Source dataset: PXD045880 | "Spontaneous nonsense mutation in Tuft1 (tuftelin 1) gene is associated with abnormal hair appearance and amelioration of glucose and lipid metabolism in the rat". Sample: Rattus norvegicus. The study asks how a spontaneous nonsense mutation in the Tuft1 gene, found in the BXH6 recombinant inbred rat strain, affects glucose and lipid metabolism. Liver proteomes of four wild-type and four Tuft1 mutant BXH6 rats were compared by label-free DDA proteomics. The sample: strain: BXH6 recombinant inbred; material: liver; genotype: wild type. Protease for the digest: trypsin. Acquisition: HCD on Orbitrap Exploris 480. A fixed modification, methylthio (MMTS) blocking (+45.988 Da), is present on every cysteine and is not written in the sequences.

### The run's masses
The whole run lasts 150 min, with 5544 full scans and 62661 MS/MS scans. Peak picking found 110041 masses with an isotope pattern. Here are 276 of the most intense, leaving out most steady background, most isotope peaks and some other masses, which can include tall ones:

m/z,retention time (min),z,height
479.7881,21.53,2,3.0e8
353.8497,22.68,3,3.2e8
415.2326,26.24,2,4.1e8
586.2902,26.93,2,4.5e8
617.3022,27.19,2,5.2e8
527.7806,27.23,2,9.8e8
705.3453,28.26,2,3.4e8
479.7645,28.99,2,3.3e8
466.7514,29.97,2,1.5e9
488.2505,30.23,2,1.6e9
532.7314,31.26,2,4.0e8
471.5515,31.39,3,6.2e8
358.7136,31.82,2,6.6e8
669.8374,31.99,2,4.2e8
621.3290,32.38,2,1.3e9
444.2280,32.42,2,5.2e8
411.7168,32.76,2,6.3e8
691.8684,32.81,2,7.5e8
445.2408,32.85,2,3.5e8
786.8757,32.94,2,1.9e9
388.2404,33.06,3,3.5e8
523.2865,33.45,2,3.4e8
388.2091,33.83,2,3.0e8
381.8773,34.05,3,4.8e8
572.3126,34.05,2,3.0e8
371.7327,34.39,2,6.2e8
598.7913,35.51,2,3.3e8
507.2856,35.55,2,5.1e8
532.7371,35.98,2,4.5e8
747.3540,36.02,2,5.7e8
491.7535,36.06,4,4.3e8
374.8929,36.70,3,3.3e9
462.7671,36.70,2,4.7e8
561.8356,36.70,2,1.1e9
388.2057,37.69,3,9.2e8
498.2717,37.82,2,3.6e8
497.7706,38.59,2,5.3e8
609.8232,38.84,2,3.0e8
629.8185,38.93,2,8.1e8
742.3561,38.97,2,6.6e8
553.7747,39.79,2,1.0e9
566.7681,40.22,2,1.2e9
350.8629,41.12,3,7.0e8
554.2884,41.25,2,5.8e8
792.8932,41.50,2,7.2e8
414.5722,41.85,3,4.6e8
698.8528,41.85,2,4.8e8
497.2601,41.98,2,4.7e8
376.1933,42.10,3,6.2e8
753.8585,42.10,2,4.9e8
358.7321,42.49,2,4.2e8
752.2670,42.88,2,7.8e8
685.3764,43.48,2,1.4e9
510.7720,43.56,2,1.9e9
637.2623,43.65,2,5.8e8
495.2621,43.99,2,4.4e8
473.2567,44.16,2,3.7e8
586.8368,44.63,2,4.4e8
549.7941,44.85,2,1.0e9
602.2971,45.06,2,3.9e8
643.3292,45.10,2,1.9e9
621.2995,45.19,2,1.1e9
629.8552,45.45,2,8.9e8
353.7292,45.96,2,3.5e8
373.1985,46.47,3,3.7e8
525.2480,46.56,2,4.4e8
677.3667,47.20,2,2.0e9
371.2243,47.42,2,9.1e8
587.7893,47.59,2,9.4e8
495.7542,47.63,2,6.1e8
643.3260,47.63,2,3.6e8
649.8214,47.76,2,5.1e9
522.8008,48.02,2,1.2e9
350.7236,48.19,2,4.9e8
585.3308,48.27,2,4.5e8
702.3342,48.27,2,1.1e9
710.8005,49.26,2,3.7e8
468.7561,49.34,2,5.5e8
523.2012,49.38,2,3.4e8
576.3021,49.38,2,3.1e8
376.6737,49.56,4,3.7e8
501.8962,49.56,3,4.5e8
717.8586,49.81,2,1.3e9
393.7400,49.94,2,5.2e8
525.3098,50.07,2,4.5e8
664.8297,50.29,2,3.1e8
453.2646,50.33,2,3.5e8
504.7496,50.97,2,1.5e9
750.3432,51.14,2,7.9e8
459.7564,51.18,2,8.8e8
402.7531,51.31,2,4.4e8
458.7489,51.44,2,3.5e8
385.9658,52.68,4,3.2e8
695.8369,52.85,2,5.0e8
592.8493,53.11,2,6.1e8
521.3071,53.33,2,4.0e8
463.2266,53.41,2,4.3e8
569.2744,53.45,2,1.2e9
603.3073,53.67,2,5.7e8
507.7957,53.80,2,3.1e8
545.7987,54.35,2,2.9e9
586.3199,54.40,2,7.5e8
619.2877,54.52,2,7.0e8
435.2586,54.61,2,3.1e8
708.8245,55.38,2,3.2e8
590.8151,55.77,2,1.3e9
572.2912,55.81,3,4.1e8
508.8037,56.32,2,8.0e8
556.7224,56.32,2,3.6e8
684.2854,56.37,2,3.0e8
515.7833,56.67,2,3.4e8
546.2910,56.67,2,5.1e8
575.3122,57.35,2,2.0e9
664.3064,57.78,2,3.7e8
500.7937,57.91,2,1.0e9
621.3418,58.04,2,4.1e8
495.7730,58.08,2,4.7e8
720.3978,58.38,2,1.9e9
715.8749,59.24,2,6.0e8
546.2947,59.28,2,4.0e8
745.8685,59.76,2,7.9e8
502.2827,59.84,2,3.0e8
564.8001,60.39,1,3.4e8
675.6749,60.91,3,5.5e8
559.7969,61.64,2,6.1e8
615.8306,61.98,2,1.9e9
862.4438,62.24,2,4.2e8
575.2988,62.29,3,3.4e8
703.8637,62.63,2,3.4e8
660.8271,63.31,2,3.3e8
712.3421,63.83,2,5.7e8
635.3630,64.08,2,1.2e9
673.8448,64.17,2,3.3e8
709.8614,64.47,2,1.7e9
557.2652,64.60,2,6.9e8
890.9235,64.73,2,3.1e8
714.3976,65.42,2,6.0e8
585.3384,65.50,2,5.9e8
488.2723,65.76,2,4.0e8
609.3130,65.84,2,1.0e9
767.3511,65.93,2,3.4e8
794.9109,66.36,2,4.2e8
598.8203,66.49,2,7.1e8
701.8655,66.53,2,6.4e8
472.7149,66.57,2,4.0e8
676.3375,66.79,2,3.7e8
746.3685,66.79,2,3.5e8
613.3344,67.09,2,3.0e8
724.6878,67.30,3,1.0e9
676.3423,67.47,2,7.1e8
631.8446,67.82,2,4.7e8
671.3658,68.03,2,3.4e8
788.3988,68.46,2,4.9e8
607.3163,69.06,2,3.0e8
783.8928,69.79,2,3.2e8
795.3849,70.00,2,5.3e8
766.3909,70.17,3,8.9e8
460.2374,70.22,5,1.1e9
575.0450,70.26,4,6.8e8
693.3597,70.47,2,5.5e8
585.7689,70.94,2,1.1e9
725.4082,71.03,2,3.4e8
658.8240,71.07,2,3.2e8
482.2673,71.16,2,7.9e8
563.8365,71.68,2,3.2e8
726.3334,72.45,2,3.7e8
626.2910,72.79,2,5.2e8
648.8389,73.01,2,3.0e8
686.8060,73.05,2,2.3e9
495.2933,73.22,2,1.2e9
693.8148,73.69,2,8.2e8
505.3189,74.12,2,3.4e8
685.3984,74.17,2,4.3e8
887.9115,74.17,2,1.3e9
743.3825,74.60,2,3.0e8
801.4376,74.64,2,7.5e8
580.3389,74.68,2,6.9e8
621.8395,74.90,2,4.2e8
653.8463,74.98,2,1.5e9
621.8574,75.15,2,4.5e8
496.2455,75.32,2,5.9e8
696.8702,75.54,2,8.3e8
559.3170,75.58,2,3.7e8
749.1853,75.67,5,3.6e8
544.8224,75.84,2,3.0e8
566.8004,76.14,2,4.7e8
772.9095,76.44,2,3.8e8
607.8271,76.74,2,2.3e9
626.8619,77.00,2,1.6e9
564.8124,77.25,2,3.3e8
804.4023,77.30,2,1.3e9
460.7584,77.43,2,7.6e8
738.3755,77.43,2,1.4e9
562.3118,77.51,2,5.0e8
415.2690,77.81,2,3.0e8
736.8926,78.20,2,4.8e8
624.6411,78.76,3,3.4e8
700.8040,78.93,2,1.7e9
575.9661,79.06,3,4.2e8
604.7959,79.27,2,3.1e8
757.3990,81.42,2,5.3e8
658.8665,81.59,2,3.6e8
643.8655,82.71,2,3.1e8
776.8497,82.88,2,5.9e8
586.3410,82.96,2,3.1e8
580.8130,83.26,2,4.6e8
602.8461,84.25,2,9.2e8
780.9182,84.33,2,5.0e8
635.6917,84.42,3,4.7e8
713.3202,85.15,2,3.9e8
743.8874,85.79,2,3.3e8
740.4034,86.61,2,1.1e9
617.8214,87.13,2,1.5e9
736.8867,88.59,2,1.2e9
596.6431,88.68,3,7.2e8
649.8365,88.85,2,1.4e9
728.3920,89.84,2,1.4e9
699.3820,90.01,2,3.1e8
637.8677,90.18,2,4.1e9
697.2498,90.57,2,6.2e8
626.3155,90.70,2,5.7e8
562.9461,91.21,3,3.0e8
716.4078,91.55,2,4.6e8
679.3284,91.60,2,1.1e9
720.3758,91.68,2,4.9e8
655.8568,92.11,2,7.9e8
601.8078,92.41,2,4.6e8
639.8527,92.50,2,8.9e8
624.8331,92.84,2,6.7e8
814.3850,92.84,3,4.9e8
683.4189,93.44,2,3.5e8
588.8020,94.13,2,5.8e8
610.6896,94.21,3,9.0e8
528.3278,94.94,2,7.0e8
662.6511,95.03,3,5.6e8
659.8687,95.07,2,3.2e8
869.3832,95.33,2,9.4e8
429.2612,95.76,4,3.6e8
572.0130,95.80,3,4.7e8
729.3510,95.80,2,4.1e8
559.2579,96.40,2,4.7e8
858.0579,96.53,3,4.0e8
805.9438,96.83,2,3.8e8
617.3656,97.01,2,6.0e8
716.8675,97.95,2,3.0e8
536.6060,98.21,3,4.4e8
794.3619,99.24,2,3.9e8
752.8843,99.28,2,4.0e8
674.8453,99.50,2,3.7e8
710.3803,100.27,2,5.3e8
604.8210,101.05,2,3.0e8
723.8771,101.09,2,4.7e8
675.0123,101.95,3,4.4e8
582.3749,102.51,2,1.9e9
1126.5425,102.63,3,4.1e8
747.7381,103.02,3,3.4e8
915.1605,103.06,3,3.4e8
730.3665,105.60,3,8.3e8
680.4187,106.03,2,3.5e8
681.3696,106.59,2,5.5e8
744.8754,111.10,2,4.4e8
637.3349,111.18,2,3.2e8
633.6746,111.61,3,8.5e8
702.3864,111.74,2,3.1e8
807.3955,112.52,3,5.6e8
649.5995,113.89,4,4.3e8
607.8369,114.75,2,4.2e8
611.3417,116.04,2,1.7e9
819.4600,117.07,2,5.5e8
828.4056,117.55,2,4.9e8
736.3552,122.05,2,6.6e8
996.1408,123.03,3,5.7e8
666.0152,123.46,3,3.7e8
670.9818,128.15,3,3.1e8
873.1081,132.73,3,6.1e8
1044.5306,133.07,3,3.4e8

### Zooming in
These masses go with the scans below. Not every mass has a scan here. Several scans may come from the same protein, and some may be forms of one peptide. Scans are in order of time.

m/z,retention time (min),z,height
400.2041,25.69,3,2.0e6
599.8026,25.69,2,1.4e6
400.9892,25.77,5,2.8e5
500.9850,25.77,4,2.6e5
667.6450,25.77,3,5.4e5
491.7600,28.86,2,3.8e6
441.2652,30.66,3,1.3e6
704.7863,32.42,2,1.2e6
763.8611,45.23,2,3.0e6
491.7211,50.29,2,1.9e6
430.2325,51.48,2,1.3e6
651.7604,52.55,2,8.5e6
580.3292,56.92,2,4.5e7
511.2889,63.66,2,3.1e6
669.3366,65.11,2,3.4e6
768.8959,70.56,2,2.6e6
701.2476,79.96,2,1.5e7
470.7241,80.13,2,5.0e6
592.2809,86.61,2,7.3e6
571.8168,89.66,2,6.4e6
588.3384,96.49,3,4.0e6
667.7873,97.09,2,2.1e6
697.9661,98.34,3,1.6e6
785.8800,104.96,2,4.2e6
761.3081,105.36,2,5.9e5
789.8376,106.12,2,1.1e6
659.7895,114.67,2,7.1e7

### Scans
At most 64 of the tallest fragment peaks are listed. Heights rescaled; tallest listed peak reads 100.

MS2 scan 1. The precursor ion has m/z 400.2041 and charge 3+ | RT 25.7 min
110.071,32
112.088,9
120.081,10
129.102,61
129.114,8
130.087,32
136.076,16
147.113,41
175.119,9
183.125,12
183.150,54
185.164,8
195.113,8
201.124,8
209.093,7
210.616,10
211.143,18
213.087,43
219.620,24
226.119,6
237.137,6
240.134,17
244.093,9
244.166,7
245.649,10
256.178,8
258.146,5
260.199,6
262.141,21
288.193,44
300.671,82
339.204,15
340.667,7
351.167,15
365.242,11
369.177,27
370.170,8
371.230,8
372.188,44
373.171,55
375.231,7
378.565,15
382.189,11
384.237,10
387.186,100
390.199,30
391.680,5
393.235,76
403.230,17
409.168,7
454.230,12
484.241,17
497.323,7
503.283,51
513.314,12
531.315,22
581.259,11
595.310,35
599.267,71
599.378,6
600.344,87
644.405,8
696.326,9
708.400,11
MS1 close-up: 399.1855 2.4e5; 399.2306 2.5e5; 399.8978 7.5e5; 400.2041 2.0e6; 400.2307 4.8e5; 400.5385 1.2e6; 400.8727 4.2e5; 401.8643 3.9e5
Fragment assignments:
y(1) +K: 147.113
y(2) +D: 262.141
y(3) +Q: 390.199
y(4) +L: 503.283
y(5) +P: 600.344
y(5)++: 300.671
b(2) +KE: 258.146
b(3) +E: 387.186
b(4) +P: 484.241
b(5) +D: 599.267
b(6) +P: 696.326
y(1)-H2O: 129.102
y(1)-NH3: 130.087
y(3)-H2O: 372.188
y(3)-NH3: 373.171
b(2)-H2O: 240.134
b(3)-H2O: 369.177
b(5)-H2O: 581.259
internal PL-CO: 183.150
internal PL: 211.143
internal PD: 213.087
internal QD: 244.093
internal PLQ: 339.204
internal DPLQ: 454.230
Proposed peptide: KEEPDPLQDK, 99%
Protein: Protein FAM210A (Fam210a, Q5XIJ4)

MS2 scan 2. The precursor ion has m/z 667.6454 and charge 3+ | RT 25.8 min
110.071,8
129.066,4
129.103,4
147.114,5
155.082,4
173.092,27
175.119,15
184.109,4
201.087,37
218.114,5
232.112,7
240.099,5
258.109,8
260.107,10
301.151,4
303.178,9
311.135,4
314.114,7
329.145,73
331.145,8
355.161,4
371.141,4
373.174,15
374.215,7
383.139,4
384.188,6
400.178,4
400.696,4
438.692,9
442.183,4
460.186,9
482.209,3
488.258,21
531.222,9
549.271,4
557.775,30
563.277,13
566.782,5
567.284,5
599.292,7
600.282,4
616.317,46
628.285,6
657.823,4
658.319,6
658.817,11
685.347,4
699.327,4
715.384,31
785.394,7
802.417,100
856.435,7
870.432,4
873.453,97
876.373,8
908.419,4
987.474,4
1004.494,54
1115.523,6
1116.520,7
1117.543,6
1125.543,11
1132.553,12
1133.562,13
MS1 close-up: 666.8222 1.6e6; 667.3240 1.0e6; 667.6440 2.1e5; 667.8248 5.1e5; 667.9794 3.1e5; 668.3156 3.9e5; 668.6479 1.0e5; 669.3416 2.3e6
Fragment assignments:
y(1) +K: 147.114
y(5): 685.347
y(7) +NA: 870.432
y(10) +PSA: 1125.543
y(10)++: 563.277
y(16)++: 908.419
b(7)++: 373.174
b(8) +M: 876.373
b(8)++: 438.692
y(1)-H2O: 129.103
Imm-H: 110.071
Proposed peptide: GQHEVHGMPSANAHNTWK, 90%
Protein: Stromal cell-derived factor 2-like 1 (Sdf2l1, D4A9Y0)

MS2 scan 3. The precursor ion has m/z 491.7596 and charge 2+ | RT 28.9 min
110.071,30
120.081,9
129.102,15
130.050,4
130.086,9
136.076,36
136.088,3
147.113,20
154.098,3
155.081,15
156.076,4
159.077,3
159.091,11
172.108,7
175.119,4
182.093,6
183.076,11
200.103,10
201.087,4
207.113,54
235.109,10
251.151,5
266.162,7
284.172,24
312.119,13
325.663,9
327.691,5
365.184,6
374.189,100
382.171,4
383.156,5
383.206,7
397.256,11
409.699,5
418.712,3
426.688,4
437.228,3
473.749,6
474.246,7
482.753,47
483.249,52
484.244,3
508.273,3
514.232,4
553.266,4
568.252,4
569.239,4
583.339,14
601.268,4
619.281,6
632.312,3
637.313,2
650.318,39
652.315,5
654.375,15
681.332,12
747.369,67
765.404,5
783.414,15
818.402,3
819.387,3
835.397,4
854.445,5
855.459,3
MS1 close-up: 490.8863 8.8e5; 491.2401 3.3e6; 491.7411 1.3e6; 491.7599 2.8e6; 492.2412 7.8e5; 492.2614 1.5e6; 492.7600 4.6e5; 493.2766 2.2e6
Fragment assignments:
y(1) +K: 147.113
y(2) +H: 284.172
y(3) +L: 397.256
y(4) +W: 583.339
y(5) +A: 654.375
y(5)++: 327.691
y(6) +E: 783.414
y(7) +A: 854.445
b(2) +QA: 200.103
b(7)++: 418.712
y(1)-H2O: 129.102
y(1)-NH3: 130.086
y(2)-H2O: 266.162
y(6)-H2O: 765.404
y(6)-H2O++: 383.206
b(2)-H2O: 182.093
b(2)-NH3: 183.076
b(3)-NH3: 312.119
b(4)-H2O: 382.171
b(4)-NH3: 383.156
b(5)-H2O: 568.252
b(5)-NH3: 569.239
b(6)-H2O: 681.332
b(7)-H2O: 818.402
b(7)-NH3: 819.387
b(7)-H2O++: 409.699
a(2): 172.108
p-H2O++: 482.753
p-NH3++: 483.249
internal AE: 201.087
internal LH: 251.151
internal WLH: 437.228
Imm-H: 110.071
Imm-W: 159.091
Proposed peptide: QAEAWLHK, 99%
Protein: Elongation factor Ts, mitochondrial (Tsfm, Q9QYU2)

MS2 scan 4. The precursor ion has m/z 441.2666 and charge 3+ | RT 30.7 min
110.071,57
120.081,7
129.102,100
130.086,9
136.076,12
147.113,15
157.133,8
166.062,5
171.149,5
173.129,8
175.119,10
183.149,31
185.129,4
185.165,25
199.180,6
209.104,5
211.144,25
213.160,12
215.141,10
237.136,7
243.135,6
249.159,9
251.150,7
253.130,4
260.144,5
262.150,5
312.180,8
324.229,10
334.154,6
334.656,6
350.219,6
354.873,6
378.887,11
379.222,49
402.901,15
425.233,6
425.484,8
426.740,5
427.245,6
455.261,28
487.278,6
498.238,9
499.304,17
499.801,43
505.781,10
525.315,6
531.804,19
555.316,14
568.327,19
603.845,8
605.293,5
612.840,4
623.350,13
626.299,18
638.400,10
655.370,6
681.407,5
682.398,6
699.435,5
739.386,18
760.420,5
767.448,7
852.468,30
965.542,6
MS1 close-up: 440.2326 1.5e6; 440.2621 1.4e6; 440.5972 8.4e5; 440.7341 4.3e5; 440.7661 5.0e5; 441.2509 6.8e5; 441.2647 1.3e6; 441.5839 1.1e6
Fragment assignments:
y(1) +K: 147.113
y(4) +PPN: 455.261
y(6) +PA: 623.350
y(6)++: 312.180
y(9)++ +HLH: 505.781
y(10)++ +V: 555.316
b(2) +IV: 213.160
b(6): 699.435
b(6)++: 350.219
y(1)-H2O: 129.102
y(1)-NH3: 130.086
a(2): 185.165
internal VHLH: 487.278
Imm-H: 110.071
Proposed peptide: IVVHLHPAPPNK, 99%
Protein: Vacuolar protein-sorting-associated protein 36 (Vps36, P0C0A2)

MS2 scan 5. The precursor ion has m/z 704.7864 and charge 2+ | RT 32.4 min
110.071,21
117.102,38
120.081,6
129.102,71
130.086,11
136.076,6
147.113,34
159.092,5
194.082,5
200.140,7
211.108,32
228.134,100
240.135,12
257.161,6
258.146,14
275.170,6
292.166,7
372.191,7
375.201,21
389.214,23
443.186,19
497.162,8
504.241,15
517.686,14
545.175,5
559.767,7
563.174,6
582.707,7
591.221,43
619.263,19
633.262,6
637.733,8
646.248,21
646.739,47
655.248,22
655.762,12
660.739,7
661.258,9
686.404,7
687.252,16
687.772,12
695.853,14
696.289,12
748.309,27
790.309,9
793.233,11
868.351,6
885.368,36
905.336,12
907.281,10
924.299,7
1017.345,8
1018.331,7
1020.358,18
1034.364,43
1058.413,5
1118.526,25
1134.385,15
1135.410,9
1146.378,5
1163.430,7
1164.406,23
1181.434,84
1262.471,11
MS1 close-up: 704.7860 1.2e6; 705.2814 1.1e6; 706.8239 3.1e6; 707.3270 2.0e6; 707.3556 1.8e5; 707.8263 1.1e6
Fragment assignments:
y(1) +K: 147.113
y(2) +Q: 275.170
y(3) +N: 389.214
y(4) +D: 504.241
y(5) +D: 619.263
y(6) +E: 748.309
y(7) +H: 885.368
y(7)++: 443.186
y(8) +C: 1034.364
y(8)++: 517.686
y(9) +F: 1181.434
y(9)++: 591.221
y(10)++ +Q: 655.248
b(2) +VQ: 228.134
b(3) +F: 375.201
b(5) +CH: 661.258
b(6) +E: 790.309
b(7) +D: 905.336
b(8) +D: 1020.358
b(9) +N: 1134.385
y(1)-H2O: 129.102
y(1)-NH3: 130.086
y(2)-H2O: 257.161
y(2)-NH3: 258.146
y(3)-NH3: 372.191
y(7)-NH3: 868.351
y(8)-NH3: 1017.345
y(9)-H2O: 1163.430
y(9)-NH3: 1164.406
y(9)-NH3++: 582.707
y(10)-H2O++: 646.248
y(10)-NH3++: 646.739
b(2)-NH3: 211.108
a(2): 200.140
a(5): 633.262
internal HEDD: 497.162
internal FCHE: 563.174
Imm-H: 110.071
Imm-F: 120.081
Proposed peptide: VQFCHEDDNQK, 99%
Protein: Desmocollin 2 (Dsc2, D3ZJR7)

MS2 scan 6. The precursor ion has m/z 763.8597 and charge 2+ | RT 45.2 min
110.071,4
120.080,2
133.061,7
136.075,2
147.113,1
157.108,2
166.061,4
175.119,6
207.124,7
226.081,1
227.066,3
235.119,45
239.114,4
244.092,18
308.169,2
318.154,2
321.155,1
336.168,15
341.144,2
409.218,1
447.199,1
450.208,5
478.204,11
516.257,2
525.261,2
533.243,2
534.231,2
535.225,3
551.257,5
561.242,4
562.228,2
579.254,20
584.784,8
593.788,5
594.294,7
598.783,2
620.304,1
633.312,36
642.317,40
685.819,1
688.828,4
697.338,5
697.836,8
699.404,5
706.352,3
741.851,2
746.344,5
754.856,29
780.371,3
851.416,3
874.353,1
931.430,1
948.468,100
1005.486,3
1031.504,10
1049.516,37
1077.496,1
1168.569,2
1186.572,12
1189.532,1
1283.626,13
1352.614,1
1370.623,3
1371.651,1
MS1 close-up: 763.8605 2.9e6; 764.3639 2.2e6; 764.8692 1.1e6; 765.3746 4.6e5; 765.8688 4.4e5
Fragment assignments:
y(1) +R: 175.119
y(3) +AY: 409.218
y(5) +NA: 594.294
y(6) +W: 780.371
y(7) +A: 851.416
y(8) +P: 948.468
y(9) +T: 1049.516
y(9)++: 525.261
y(10) +H: 1186.572
y(10)++: 593.788
y(11) +P: 1283.626
y(11)++: 642.317
y(12)++ +Q: 706.352
b(2) +DQ: 244.092
b(3) +P: 341.144
b(4) +H: 478.204
b(5) +T: 579.254
b(11): 1189.532
b(12) +Y: 1352.614
y(1)-H2O: 157.108
y(2)-NH3: 321.155
y(8)-NH3: 931.430
y(9)-H2O: 1031.504
y(9)-H2O++: 516.257
y(10)-H2O: 1168.569
y(10)-H2O++: 584.784
y(11)-H2O++: 633.312
y(12)-H2O++: 697.338
y(12)-NH3++: 697.836
b(2)-H2O: 226.081
b(2)-NH3: 227.066
b(5)-H2O: 561.242
b(5)-NH3: 562.228
a(4): 450.208
a(5): 551.257
p-H2O++: 754.856
internal PH-CO: 207.124
internal PH: 235.119
internal HT: 239.114
internal PHT-H2O: 318.154
internal PHT: 336.168
Imm-H: 110.071
Imm-Y: 136.075
Proposed peptide: DQPHTPAWNAAYR, 99%
Protein: Cadherin-2 (Cdh2, Q9Z1Y3)

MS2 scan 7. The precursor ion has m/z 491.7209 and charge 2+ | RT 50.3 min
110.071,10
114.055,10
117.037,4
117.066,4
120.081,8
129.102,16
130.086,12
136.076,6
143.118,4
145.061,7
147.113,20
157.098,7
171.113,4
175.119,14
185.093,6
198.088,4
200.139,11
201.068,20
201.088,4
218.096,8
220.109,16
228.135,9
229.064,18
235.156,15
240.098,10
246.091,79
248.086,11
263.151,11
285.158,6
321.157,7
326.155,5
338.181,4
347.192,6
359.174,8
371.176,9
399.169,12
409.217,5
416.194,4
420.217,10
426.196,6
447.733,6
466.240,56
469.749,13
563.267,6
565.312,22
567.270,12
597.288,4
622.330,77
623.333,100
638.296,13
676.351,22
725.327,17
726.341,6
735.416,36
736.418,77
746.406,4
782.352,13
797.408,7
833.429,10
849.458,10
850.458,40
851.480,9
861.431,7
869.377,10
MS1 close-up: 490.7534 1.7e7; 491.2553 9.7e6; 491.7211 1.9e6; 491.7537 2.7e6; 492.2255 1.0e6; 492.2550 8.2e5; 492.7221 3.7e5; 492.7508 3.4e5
Fragment assignments:
y(1) +K: 147.113
y(5): 567.270
y(6) +A: 638.296
y(7) +S: 725.327
y(8) +G: 782.352
y(9) +S: 869.377
b(1) +[Acetyl]-A: 114.055
b(2) +S: 201.088
y(1)-H2O: 129.102
y(1)-NH3: 130.086
y(9)-H2O++: 426.196
b(3)-H2O: 240.098
Proposed peptide: [Acetyl]-ASGSACTAVK, 90%
Protein: S-methyl-5'-thioadenosine phosphorylase (Mtap, Q7TP15)

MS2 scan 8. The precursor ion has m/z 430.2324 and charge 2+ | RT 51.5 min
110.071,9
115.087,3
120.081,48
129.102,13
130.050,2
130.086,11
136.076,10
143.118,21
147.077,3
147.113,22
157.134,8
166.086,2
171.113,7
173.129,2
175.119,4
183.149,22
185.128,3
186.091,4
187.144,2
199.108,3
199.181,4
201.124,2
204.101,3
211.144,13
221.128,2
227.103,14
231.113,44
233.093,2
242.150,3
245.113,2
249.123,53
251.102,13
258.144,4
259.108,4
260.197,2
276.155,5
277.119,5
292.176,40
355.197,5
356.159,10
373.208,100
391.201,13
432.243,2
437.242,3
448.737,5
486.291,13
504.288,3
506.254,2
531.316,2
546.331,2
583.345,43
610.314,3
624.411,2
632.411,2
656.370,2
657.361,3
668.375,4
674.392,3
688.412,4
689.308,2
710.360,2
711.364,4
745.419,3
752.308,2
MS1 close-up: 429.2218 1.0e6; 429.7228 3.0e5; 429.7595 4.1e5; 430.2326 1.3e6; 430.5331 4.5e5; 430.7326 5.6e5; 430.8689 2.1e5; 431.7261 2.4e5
Fragment assignments:
y(1) +K: 147.113
y(2) +E: 276.155
y(3) +P: 373.208
y(4) +L: 486.291
y(5) +P: 583.345
y(5)++: 292.176
b(2) +EF: 277.119
y(1)-H2O: 129.102
y(1)-NH3: 130.086
y(2)-H2O: 258.144
y(3)-H2O: 355.197
b(2)-H2O: 259.108
b(3)-H2O: 356.159
a(2): 249.123
internal PL-CO: 183.149
internal PE-CO: 199.108
internal PL: 211.144
internal PE: 227.103
internal PLPE: 437.242
Imm-F: 120.081
Proposed peptide: EFPLPEK, 99%
Protein: von Willebrand factor A domain-containing protein 8 (Vwa8, A0A0G2K3W1)

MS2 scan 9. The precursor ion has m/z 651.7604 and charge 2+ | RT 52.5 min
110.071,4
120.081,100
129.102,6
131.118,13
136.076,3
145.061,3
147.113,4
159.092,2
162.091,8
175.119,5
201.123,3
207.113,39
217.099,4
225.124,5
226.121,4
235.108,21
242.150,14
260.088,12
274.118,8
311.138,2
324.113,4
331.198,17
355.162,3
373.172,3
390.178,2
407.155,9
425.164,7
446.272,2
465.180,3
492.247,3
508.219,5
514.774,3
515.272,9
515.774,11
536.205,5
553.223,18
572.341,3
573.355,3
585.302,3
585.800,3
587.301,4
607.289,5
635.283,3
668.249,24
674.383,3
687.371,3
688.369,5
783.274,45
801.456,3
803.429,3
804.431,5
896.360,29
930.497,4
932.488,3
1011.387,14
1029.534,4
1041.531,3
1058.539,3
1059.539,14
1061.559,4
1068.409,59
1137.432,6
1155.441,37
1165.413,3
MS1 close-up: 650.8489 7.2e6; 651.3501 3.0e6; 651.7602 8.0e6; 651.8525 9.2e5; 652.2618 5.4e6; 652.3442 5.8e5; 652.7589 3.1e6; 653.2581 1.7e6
Fragment assignments:
y(1) +R: 175.119
y(2) +C: 324.113
y(3) +T: 425.164
y(4) +Q: 553.223
y(5) +D: 668.249
y(6) +D: 783.274
y(7) +L: 896.360
y(8) +D: 1011.387
y(9) +G: 1068.409
y(10) +S: 1155.441
b(2) +FS: 235.108
b(4) +GD: 407.155
y(10)-H2O: 1137.432
b(2)-H2O: 217.099
b(3)-H2O: 274.118
a(2): 207.113
internal SG: 145.061
internal SGD: 260.088
internal SGDL: 373.172
Imm-F: 120.081
Proposed peptide: FSGDLDDQTCR, 99%
Protein: Lupus La protein homolog (Ssb, P38656)

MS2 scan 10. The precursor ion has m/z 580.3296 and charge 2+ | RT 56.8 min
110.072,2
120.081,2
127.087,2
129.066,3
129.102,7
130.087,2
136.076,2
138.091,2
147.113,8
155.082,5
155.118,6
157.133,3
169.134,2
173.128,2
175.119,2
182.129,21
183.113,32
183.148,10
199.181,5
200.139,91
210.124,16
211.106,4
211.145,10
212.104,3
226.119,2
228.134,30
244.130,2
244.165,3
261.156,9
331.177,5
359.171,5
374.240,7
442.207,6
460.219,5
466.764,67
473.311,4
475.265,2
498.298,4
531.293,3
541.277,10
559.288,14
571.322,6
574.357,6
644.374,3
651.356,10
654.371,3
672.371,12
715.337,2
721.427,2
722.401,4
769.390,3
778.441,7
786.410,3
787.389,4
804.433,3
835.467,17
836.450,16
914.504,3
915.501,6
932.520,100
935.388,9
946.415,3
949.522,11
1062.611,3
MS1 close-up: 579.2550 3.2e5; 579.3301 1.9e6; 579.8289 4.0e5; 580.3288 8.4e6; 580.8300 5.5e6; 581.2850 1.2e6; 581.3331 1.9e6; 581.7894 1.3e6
Fragment assignments:
y(1) +K: 147.113
y(2) +N: 261.156
y(3) +I: 374.240
y(4) +V: 473.311
y(5) +T: 574.357
y(6) +F: 721.427
y(7) +G: 778.441
y(8) +G: 835.467
y(9) +P: 932.520
y(9)++: 466.764
b(2) +QV: 228.134
b(8): 786.410
y(1)-H2O: 129.102
y(1)-NH3: 130.087
y(2)-NH3: 244.130
y(9)-H2O: 914.504
y(9)-NH3: 915.501
b(2)-H2O: 210.124
b(2)-NH3: 211.106
b(8)-NH3: 769.390
a(2): 200.139
p-H2O++: 571.322
internal PG-CO: 127.087
internal PG: 155.082
internal PGG: 212.104
internal PGGF: 359.171
internal PGGFT: 460.219
internal PGGFTV: 559.288
Imm-F: 120.081
Proposed peptide: QVPGGFTVINK, 99%
Protein: Homogentisate 1,2-dioxygenase (Hgd, A6IR88)

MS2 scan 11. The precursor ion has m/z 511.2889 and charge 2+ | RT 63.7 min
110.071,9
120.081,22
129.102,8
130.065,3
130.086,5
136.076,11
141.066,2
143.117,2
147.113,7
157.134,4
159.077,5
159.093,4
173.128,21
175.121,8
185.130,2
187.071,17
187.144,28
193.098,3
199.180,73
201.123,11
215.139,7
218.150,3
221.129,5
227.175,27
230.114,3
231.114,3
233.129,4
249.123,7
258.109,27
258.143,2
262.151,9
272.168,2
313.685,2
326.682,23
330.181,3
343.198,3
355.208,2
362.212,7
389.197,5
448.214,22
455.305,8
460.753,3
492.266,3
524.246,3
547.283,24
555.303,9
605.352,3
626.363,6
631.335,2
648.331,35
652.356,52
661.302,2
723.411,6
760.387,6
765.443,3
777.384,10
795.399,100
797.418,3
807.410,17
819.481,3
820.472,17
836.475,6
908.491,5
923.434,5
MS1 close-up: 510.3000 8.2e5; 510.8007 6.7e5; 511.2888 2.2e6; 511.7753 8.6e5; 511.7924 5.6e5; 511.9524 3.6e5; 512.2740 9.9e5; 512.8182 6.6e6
Fragment assignments:
y(1) +R: 175.121
y(2) +S: 262.151
y(4) +GE: 448.214
y(5) +V: 547.283
y(6) +T: 648.331
y(7) +F: 795.399
y(8) +I: 908.491
b(2) +LI: 227.175
y(7)-H2O: 777.384
y(7)-H2O++: 389.197
a(2): 199.180
internal GE-CO: 159.077
internal TV-CO: 173.128
internal GE: 187.071
internal TV: 201.123
internal FT-CO: 221.129
internal FT-H2O: 231.114
internal FT: 249.123
internal TVG: 258.143
Imm-F: 120.081
Proposed peptide: LIFTVGESR, 99%
Protein: E3 ubiquitin-protein ligase (Dtx3l, D3Z8X6)

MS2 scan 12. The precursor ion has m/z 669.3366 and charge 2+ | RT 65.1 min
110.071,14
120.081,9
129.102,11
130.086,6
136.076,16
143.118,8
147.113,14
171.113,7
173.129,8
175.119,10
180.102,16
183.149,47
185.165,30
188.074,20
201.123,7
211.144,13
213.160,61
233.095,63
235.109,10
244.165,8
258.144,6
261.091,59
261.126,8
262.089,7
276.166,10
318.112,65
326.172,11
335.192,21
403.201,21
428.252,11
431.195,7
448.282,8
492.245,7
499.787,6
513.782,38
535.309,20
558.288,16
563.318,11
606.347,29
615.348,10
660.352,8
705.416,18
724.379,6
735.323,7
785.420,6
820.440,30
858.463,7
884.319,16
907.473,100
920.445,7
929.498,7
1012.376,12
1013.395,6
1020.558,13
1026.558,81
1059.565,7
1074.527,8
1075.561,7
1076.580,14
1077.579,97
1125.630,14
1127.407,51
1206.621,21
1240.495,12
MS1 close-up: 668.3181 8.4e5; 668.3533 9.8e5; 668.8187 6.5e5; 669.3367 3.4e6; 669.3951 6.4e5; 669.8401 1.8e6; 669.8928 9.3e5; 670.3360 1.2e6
Fragment assignments:
y(1) +K: 147.113
y(3) +ST: 335.192
y(4) +I: 448.282
y(5) +S: 535.309
y(6) +A: 606.347
y(7) +V: 705.416
y(8) +D: 820.440
y(9) +S: 907.473
y(10) +L: 1020.558
y(11) +G: 1077.579
y(12) +E: 1206.621
b(2) +ME: 261.091
b(3) +G: 318.112
b(4) +L: 431.195
y(1)-H2O: 129.102
y(1)-NH3: 130.086
y(11)-H2O: 1059.565
a(2): 233.095
a(4): 403.201
internal GL-CO: 143.118
internal GL: 171.113
internal LS-CO: 173.129
internal LS: 201.123
internal GLS: 258.144
Proposed peptide: MEGLSDVASISTK, 99%
Protein: StAR-related lipid transfer protein 4 (Stard4, D3Z9I9)

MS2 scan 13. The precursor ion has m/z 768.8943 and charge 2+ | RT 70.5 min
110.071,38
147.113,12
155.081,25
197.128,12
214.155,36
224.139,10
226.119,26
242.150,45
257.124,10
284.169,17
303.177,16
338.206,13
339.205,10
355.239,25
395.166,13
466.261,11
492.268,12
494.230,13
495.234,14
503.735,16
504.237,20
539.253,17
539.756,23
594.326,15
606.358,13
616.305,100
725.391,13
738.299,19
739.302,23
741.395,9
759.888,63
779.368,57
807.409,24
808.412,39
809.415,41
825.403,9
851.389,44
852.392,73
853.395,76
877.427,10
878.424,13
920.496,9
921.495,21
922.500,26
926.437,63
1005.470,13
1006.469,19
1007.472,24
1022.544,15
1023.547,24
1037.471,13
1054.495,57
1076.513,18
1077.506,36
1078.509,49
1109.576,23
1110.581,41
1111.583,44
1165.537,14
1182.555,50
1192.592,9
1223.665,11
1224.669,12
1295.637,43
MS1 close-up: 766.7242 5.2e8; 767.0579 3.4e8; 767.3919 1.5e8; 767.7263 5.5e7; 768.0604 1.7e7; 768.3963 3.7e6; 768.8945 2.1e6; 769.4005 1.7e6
Fragment assignments:
y(2) +QR: 303.177
y(5) +PSE: 616.305
y(6) +Y: 779.368
y(7) +F: 926.437
y(8) +Q: 1054.495
y(9) +Q: 1182.555
y(10) +L: 1295.637
b(2) +QL: 242.150
y(8)-NH3: 1037.471
y(9)-NH3: 1165.537
b(2)-H2O: 224.139
b(3)-NH3: 338.206
b(4)-NH3: 466.261
b(5)-NH3: 594.326
b(6)-NH3: 741.395
a(2): 214.155
p-H2O++: 759.888
Proposed peptide: QLLQQFYPSEQR, 99%
Protein: Acyl-CoA synthetase family member 3 (Acsf3, D3ZUX7)

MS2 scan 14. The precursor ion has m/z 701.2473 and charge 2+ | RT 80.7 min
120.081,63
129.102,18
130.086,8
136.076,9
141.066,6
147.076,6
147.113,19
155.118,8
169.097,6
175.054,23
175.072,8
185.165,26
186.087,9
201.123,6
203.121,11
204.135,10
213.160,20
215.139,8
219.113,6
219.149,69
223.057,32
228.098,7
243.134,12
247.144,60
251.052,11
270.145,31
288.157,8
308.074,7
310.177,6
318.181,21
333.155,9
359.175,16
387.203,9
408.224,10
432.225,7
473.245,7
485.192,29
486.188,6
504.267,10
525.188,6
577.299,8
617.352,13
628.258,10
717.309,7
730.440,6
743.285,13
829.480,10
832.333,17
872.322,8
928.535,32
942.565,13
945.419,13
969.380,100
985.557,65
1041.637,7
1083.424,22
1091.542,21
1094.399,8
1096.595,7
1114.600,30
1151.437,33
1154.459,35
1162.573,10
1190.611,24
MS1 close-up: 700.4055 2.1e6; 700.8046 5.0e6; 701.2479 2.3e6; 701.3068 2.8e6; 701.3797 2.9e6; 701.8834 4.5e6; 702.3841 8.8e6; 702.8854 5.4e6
Fragment assignments:
y(1) +K: 147.113
y(2) +Y: 310.177
y(3) +Y: 473.245
y(5) +ED: 717.309
y(6) +D: 832.333
y(7) +L: 945.419
y(9) +GC: 1151.437
b(2) +TC: 251.052
b(3) +G: 308.074
y(1)-H2O: 129.102
y(1)-NH3: 130.086
a(2): 223.057
Imm-Y: 136.076
Proposed peptide: TCGCLDEDYYK, 99%
Protein: Homogentisate 1,2-dioxygenase (Hgd, A6IR88)
Probably mixed in: VFANPEDCAGFGK/2 at m/z 700.80, with y(2) 204.135, b(2) 247.144, b(3) 318.181, y(4) 408.224, b(4) 432.225, y(6) 628.258, y(7) 743.285, y(8) 872.322, y(9) 969.380, y(10) 1083.424, y(11) 1154.459

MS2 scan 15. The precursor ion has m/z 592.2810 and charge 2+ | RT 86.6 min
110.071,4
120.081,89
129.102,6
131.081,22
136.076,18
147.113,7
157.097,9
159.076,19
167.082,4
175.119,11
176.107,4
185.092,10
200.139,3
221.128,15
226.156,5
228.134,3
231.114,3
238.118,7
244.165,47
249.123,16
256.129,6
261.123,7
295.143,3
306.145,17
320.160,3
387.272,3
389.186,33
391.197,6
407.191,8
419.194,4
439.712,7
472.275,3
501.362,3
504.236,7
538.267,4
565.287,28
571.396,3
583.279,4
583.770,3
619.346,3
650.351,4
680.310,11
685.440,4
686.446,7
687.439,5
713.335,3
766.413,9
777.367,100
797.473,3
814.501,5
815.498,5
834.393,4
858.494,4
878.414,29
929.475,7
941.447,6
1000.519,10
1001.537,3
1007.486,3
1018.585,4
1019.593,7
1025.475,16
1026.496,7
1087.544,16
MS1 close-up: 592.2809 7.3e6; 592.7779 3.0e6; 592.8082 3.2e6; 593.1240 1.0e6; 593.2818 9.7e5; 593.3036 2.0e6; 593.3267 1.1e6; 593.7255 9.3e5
Fragment assignments:
y(1) +R: 175.119
y(4) +GWF: 565.287
y(5) +D: 680.310
y(6) +P: 777.367
y(6)++: 389.186
y(7) +T: 878.414
y(7)++: 439.712
y(8) +F: 1025.475
b(2) +SA: 159.076
b(3) +F: 306.145
b(4) +T: 407.191
y(8)-H2O: 1007.486
a(2): 131.081
p-H2O++: 583.279
p-NH3++: 583.770
internal FT-CO: 221.128
internal FT-H2O: 231.114
internal FT: 249.123
internal AFT: 320.160
Imm-F: 120.081
Proposed peptide: SAFTPDGWFR, 99%
Protein: Acyl-CoA synthetase family member 3 (Acsf3, D3ZUX7)

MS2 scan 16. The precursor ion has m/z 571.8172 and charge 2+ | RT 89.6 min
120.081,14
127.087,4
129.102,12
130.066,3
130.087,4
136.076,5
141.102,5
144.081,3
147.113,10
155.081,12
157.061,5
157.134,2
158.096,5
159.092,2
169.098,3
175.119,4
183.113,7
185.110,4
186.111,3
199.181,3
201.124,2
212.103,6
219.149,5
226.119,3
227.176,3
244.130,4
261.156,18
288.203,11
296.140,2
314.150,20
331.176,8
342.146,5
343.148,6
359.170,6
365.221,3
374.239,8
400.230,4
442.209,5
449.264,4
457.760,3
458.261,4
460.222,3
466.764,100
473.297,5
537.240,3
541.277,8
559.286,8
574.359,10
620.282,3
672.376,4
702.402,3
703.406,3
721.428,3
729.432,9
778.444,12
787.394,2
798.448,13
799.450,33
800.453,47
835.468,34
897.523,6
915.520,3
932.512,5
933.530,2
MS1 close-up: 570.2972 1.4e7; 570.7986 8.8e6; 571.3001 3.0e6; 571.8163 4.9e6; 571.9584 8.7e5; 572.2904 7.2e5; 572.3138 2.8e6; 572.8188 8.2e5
Relative to scan 10, the neutral mass is about 17.02 Da lighter. The peaks in common include scan 10's y(2), y(3), y(5), y(6), y(7), y(8), y(9) and y(9)++.
Fragment assignments:
y(1) +K: 147.113
y(2) +N: 261.156
y(3) +I: 374.239
y(5) +TV: 574.359
y(6) +F: 721.428
y(7) +G: 778.444
y(8) +G: 835.468
y(9) +P: 932.512
y(9)++: 466.764
y(1)-H2O: 129.102
y(1)-NH3: 130.087
y(2)-NH3: 244.130
y(6)-H2O: 703.406
y(9)-H2O++: 457.760
a(2): 183.113
internal PG-CO: 127.087
internal PG: 155.081
internal TV: 201.124
internal PGG: 212.103
internal PGGF: 359.170
internal PGGFT: 460.222
internal PGGFTV: 559.286
Imm-F: 120.081
y(9)-H2O++ 13C: 458.261
Proposed peptide: [Gln->pyro-Glu]-QVPGGFTVINK, 99%
Protein: Homogentisate 1,2-dioxygenase (Hgd, A6IR88)

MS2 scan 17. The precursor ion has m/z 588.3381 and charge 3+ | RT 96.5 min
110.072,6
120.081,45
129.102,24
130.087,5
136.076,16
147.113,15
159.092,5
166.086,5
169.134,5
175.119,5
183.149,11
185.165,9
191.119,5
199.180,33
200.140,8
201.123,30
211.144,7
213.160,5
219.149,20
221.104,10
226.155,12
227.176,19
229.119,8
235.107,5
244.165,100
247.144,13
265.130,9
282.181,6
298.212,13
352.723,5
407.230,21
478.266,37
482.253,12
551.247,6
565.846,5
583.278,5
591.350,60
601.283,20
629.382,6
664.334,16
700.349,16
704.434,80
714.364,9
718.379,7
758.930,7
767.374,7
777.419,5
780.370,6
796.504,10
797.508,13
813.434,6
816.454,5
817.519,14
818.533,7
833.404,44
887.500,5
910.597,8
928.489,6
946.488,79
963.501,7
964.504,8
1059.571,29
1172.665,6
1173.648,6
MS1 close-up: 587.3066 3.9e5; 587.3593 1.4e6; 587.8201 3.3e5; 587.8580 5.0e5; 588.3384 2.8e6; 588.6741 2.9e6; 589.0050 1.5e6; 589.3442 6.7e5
Fragment assignments:
y(1) +K: 147.113
y(2) +P: 244.165
y(3) +Y: 407.230
y(4) +A: 478.266
y(5) +L: 591.350
y(6) +L: 704.434
y(6)++: 352.723
y(7) +I: 817.519
y(13)++: 758.930
b(2) +FV: 247.144
b(6): 718.379
b(7) +D: 833.404
b(8) +L: 946.488
b(9) +I: 1059.571
b(10) +L: 1172.665
y(1)-H2O: 129.102
y(1)-NH3: 130.087
y(2)-H2O: 226.155
a(2): 219.149
internal LI-CO: 199.180
internal DL-CO: 201.123
internal LI: 227.176
internal DL: 229.119
internal AY: 235.107
internal LLA: 298.212
Imm-F: 120.081
Imm-Y: 136.076
Proposed peptide: FVVKDEDLILLAYPK, 99%
Protein: Sulfotransferase 2A1 (Sult2a1, P15709)

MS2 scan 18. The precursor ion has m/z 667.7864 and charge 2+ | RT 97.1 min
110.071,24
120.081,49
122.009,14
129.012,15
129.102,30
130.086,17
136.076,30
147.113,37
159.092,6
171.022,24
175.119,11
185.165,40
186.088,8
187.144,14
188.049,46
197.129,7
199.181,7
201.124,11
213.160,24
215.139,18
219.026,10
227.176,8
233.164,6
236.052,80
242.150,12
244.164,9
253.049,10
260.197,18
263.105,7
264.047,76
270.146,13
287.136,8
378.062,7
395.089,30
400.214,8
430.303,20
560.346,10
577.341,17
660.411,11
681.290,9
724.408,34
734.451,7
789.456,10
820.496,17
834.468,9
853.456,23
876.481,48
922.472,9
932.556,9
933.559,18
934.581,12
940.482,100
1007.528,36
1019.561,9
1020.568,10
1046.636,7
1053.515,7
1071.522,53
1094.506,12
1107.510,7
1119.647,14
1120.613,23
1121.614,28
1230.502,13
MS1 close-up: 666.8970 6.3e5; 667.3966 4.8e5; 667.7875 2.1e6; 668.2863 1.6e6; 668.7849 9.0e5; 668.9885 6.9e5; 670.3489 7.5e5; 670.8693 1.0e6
Fragment assignments:
y(1) +K: 147.113
y(2) +I: 260.197
y(4) +GL: 430.303
y(5) +M[Oxidation]: 577.341
y(6) +F: 724.408
y(7) +E: 853.456
y(8) +S: 940.482
y(9) +M: 1071.522
b(2) +NC: 264.047
b(3) +M: 395.089
y(1)-H2O: 129.102
y(1)-NH3: 130.086
y(6)-CH4SO: 660.411
y(7)-CH4SO: 789.456
y(8)-CH4SO: 876.481
y(8)-H2O: 922.472
y(9)-CH4SO: 1007.528
y(9)-H2O: 1053.515
b(3)-NH3: 378.062
a(2): 236.052
internal LI-CO: 199.181
internal LI: 227.176
Imm-F: 120.081
Proposed peptide: NCMSEFM[Oxidation]GLIK, 99%
Protein: Homogentisate 1,2-dioxygenase (Hgd, A6IR88)

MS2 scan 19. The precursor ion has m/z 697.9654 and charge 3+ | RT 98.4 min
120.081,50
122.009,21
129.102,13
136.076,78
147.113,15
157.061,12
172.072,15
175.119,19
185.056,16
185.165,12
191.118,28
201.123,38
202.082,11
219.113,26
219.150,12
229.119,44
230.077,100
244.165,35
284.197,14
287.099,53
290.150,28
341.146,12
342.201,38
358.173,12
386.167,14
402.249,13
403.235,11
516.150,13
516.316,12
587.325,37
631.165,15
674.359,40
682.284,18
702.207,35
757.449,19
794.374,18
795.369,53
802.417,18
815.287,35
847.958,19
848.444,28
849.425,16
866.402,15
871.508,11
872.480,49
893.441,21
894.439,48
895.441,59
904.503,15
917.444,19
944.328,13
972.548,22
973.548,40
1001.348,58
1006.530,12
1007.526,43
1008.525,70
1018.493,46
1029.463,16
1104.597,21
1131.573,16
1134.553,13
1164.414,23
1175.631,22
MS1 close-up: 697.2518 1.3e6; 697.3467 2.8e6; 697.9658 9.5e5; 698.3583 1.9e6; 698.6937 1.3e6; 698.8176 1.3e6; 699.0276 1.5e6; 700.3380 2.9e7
Fragment assignments:
y(1) +K: 147.113
y(2) +P: 244.165
y(7): 757.449
y(8) +D: 872.480
y(10) +CI: 1134.553
y(1)-H2O: 129.102
y(6)-NH3++: 342.201
a(1): 122.009
Imm-Y: 136.076
Proposed peptide: CSYTEEAQCIDGTIEIPK, 90%
Protein: Beta-2-glycoprotein 1 (Apoh, P26644)
Probably mixed in: DLLVTGAYEITDQSGGAGGLR/3 at m/z 698.36, with y(1) 175.119, b(2) 229.119, y(7) 587.325, y(8) 674.359, y(9) 802.417, y(10) 917.444, y(11) 1018.493, y(12) 1131.573

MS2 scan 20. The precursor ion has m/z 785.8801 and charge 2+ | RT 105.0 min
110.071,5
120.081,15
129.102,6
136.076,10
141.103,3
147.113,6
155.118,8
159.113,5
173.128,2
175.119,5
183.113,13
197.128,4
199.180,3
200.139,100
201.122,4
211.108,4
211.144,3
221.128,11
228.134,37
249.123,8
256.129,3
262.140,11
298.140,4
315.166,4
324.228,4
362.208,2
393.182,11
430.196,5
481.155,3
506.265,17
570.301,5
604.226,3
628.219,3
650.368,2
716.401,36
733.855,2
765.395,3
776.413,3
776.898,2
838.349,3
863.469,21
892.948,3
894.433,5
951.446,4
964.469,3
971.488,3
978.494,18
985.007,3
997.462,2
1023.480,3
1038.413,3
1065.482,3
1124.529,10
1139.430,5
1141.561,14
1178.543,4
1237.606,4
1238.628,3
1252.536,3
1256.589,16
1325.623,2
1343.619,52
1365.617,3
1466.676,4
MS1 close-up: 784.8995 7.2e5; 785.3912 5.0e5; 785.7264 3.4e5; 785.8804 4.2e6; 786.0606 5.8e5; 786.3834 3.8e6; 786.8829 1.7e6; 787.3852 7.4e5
Fragment assignments:
y(1) +K: 147.113
y(2) +D: 262.140
y(3) +M: 393.182
y(4) +L: 506.265
y(6) +PI: 716.401
y(7) +F: 863.469
y(8) +D: 978.494
y(9) +Y: 1141.561
y(10) +D: 1256.589
y(11) +S: 1343.619
b(2) +NL: 228.134
b(3) +S: 315.166
b(4) +D: 430.196
b(9): 1065.482
y(1)-H2O: 129.102
y(9)-NH3: 1124.529
b(2)-NH3: 211.108
b(3)-NH3: 298.140
a(2): 200.139
internal LS-CO: 173.128
internal LS-H2O: 183.113
internal LS: 201.122
internal PI: 211.144
internal PIL: 324.228
internal SDYD: 481.155
Imm-F: 120.081
Imm-Y: 136.076
Proposed peptide: NLSDYDFPILMDK, 99%
Protein: Interferon-gamma-inducible GTPase Ifgga1 protein (RGD1309362, Q4V797)

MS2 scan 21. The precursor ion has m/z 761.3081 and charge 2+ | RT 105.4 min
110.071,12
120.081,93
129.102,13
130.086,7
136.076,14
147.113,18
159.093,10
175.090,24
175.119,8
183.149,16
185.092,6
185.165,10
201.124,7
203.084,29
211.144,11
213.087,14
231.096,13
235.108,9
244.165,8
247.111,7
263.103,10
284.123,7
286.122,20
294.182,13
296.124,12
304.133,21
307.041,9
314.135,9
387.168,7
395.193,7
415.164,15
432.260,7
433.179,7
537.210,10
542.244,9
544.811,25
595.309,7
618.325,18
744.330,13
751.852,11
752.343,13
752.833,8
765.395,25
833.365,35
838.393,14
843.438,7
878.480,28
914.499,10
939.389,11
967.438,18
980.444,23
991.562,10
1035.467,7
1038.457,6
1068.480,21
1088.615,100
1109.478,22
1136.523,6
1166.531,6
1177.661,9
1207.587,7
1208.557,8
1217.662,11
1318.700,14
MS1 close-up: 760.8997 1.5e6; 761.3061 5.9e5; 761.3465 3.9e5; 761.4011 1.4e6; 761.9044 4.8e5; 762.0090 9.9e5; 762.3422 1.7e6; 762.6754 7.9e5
Fragment assignments:
y(1) +K: 147.113
y(2) +F: 294.182
y(5) +TAE: 595.309
y(7) +DQ: 838.393
y(8) +E: 967.438
y(9) +T: 1068.480
b(2) +[Acetyl]-CD: 307.041
y(1)-H2O: 129.102
y(1)-NH3: 130.086
Imm-F: 120.081
Proposed peptide: [Acetyl]-CDFTEDQTAEFK, 90%
Protein: Myosin light polypeptide 6 (Myl6, Q64119)

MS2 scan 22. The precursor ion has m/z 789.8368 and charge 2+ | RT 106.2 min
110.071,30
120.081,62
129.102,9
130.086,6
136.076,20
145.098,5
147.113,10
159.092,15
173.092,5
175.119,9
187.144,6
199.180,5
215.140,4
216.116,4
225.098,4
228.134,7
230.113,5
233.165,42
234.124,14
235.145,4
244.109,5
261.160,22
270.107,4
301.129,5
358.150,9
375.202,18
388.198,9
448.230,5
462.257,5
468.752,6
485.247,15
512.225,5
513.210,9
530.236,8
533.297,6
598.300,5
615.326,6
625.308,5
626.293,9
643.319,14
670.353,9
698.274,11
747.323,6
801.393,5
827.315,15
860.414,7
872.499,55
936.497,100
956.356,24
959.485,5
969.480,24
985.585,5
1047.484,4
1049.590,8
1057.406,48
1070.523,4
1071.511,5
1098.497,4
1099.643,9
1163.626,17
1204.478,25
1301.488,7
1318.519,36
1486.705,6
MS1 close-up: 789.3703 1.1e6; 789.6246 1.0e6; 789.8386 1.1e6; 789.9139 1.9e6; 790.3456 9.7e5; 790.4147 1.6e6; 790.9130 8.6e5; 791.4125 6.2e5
Fragment assignments:
y(1) +R: 175.119
y(3) +SW: 448.230
y(5) +CT: 698.274
y(6) +E: 827.315
y(7) +E: 956.356
y(8) +T: 1057.406
y(9) +F: 1204.478
y(10) +N: 1318.519
b(2) +FL: 261.160
b(3) +N: 375.202
y(10)-NH3: 1301.488
a(2): 233.165
Imm-F: 120.081
Imm-W: 159.092
Proposed peptide: FLNFTEECTSWR, 99%
Protein: von Willebrand factor A domain-containing protein 8 (Vwa8, A0A0G2K3W1)

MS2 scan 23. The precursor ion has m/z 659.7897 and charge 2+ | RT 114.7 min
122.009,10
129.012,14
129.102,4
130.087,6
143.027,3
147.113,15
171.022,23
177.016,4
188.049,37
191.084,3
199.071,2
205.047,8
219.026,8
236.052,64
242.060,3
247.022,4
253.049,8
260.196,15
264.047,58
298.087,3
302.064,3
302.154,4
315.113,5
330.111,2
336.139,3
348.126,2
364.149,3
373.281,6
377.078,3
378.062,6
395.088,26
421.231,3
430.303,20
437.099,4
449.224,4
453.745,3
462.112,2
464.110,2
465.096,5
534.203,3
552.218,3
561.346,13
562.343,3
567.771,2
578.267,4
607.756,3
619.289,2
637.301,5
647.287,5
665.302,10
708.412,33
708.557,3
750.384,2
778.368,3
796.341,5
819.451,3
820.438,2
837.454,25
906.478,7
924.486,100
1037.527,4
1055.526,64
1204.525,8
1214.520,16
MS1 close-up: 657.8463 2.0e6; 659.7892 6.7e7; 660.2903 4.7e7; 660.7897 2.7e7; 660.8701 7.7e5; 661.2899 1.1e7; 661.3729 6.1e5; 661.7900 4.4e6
Against scan 18, the neutral mass is about 15.99 Da lighter. The peaks in common include scan 18's b(2), b(3), y(1), y(2) and y(4). Moved by the same mass: scan 18's y(5) to 561.346, y(6) to 708.412, y(7) to 837.454, y(8) to 924.486, y(9) to 1055.526.
Fragment assignments:
y(1) +K: 147.113
y(2) +I: 260.196
y(3) +L: 373.281
y(4) +G: 430.303
y(5) +M: 561.346
y(6) +F: 708.412
y(7) +E: 837.454
y(8) +S: 924.486
y(9) +M: 1055.526
y(10) +C: 1204.525
b(2) +NC: 264.047
b(3) +M: 395.088
y(1)-H2O: 129.102
y(1)-NH3: 130.087
y(7)-H2O: 819.451
y(8)-H2O: 906.478
y(8)-H2O++: 453.745
b(2)-NH3: 247.022
b(3)-H2O: 377.078
b(3)-NH3: 378.062
b(4)-H2O: 464.110
b(4)-NH3: 465.096
a(2): 236.052
internal MGL: 302.154
internal FMG: 336.139
internal SEF: 364.149
internal FMGL: 449.224
Proposed peptide: NCMSEFMGLIK, 99%
Protein: Homogentisate 1,2-dioxygenase (Hgd, A6IR88)

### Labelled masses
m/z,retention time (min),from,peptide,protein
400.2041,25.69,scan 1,KEEPDPLQDK,Fam210a
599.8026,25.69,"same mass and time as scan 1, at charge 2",KEEPDPLQDK,Fam210a
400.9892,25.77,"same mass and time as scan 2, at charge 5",GQHEVHGMPSANAHNTWK,Sdf2l1
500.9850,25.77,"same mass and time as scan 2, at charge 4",GQHEVHGMPSANAHNTWK,Sdf2l1
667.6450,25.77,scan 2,GQHEVHGMPSANAHNTWK,Sdf2l1
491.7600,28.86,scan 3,QAEAWLHK,Tsfm
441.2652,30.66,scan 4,IVVHLHPAPPNK,Vps36
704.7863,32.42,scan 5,VQFCHEDDNQK,Dsc2
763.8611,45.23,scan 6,DQPHTPAWNAAYR,Cdh2
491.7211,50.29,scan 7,[Acetyl]-ASGSACTAVK,Mtap
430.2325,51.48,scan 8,EFPLPEK,Vwa8
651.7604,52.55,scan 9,FSGDLDDQTCR,Ssb
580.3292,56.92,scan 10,QVPGGFTVINK,Hgd
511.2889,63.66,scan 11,LIFTVGESR,Dtx3l
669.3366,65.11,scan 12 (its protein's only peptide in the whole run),MEGLSDVASISTK,Stard4 (rests on one peptide)
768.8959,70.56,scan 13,QLLQQFYPSEQR,Acsf3
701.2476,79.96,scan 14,TCGCLDEDYYK,Hgd
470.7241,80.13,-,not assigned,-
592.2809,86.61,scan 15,SAFTPDGWFR,Acsf3
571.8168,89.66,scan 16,[Gln->pyro-Glu]-QVPGGFTVINK,Hgd
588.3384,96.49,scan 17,FVVKDEDLILLAYPK,Sult2a1
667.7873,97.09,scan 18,NCMSEFM[Oxidation]GLIK,Hgd
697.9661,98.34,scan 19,CSYTEEAQCIDGTIEIPK,Apoh
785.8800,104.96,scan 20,NLSDYDFPILMDK,Interferon-gamma-inducible GTPase Ifgga1 protein (Q4V797)
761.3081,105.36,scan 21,[Acetyl]-CDFTEDQTAEFK,Myl6
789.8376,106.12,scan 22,FLNFTEECTSWR,Vwa8
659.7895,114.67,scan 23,NCMSEFMGLIK,Hgd

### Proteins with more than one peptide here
- Scans 8 and 22: 2 peptides of von Willebrand factor A domain-containing protein 8 (Vwa8, A0A0G2K3W1). These scans cover residues 1038-1044 and 1093-1104 of its 1905 residues.
- Scans 10, 14, 16, 18 and 23: 3 peptides of Homogentisate 1,2-dioxygenase (Hgd, A6IR88). These scans cover residues 238-248, 337-347 and 415-425 of its 445 residues.
- Scans 13 and 15: 2 peptides of Acyl-CoA synthetase family member 3 (Acsf3, D3ZUX7). These scans cover residues 526-535 and 649-660 of its 666 residues.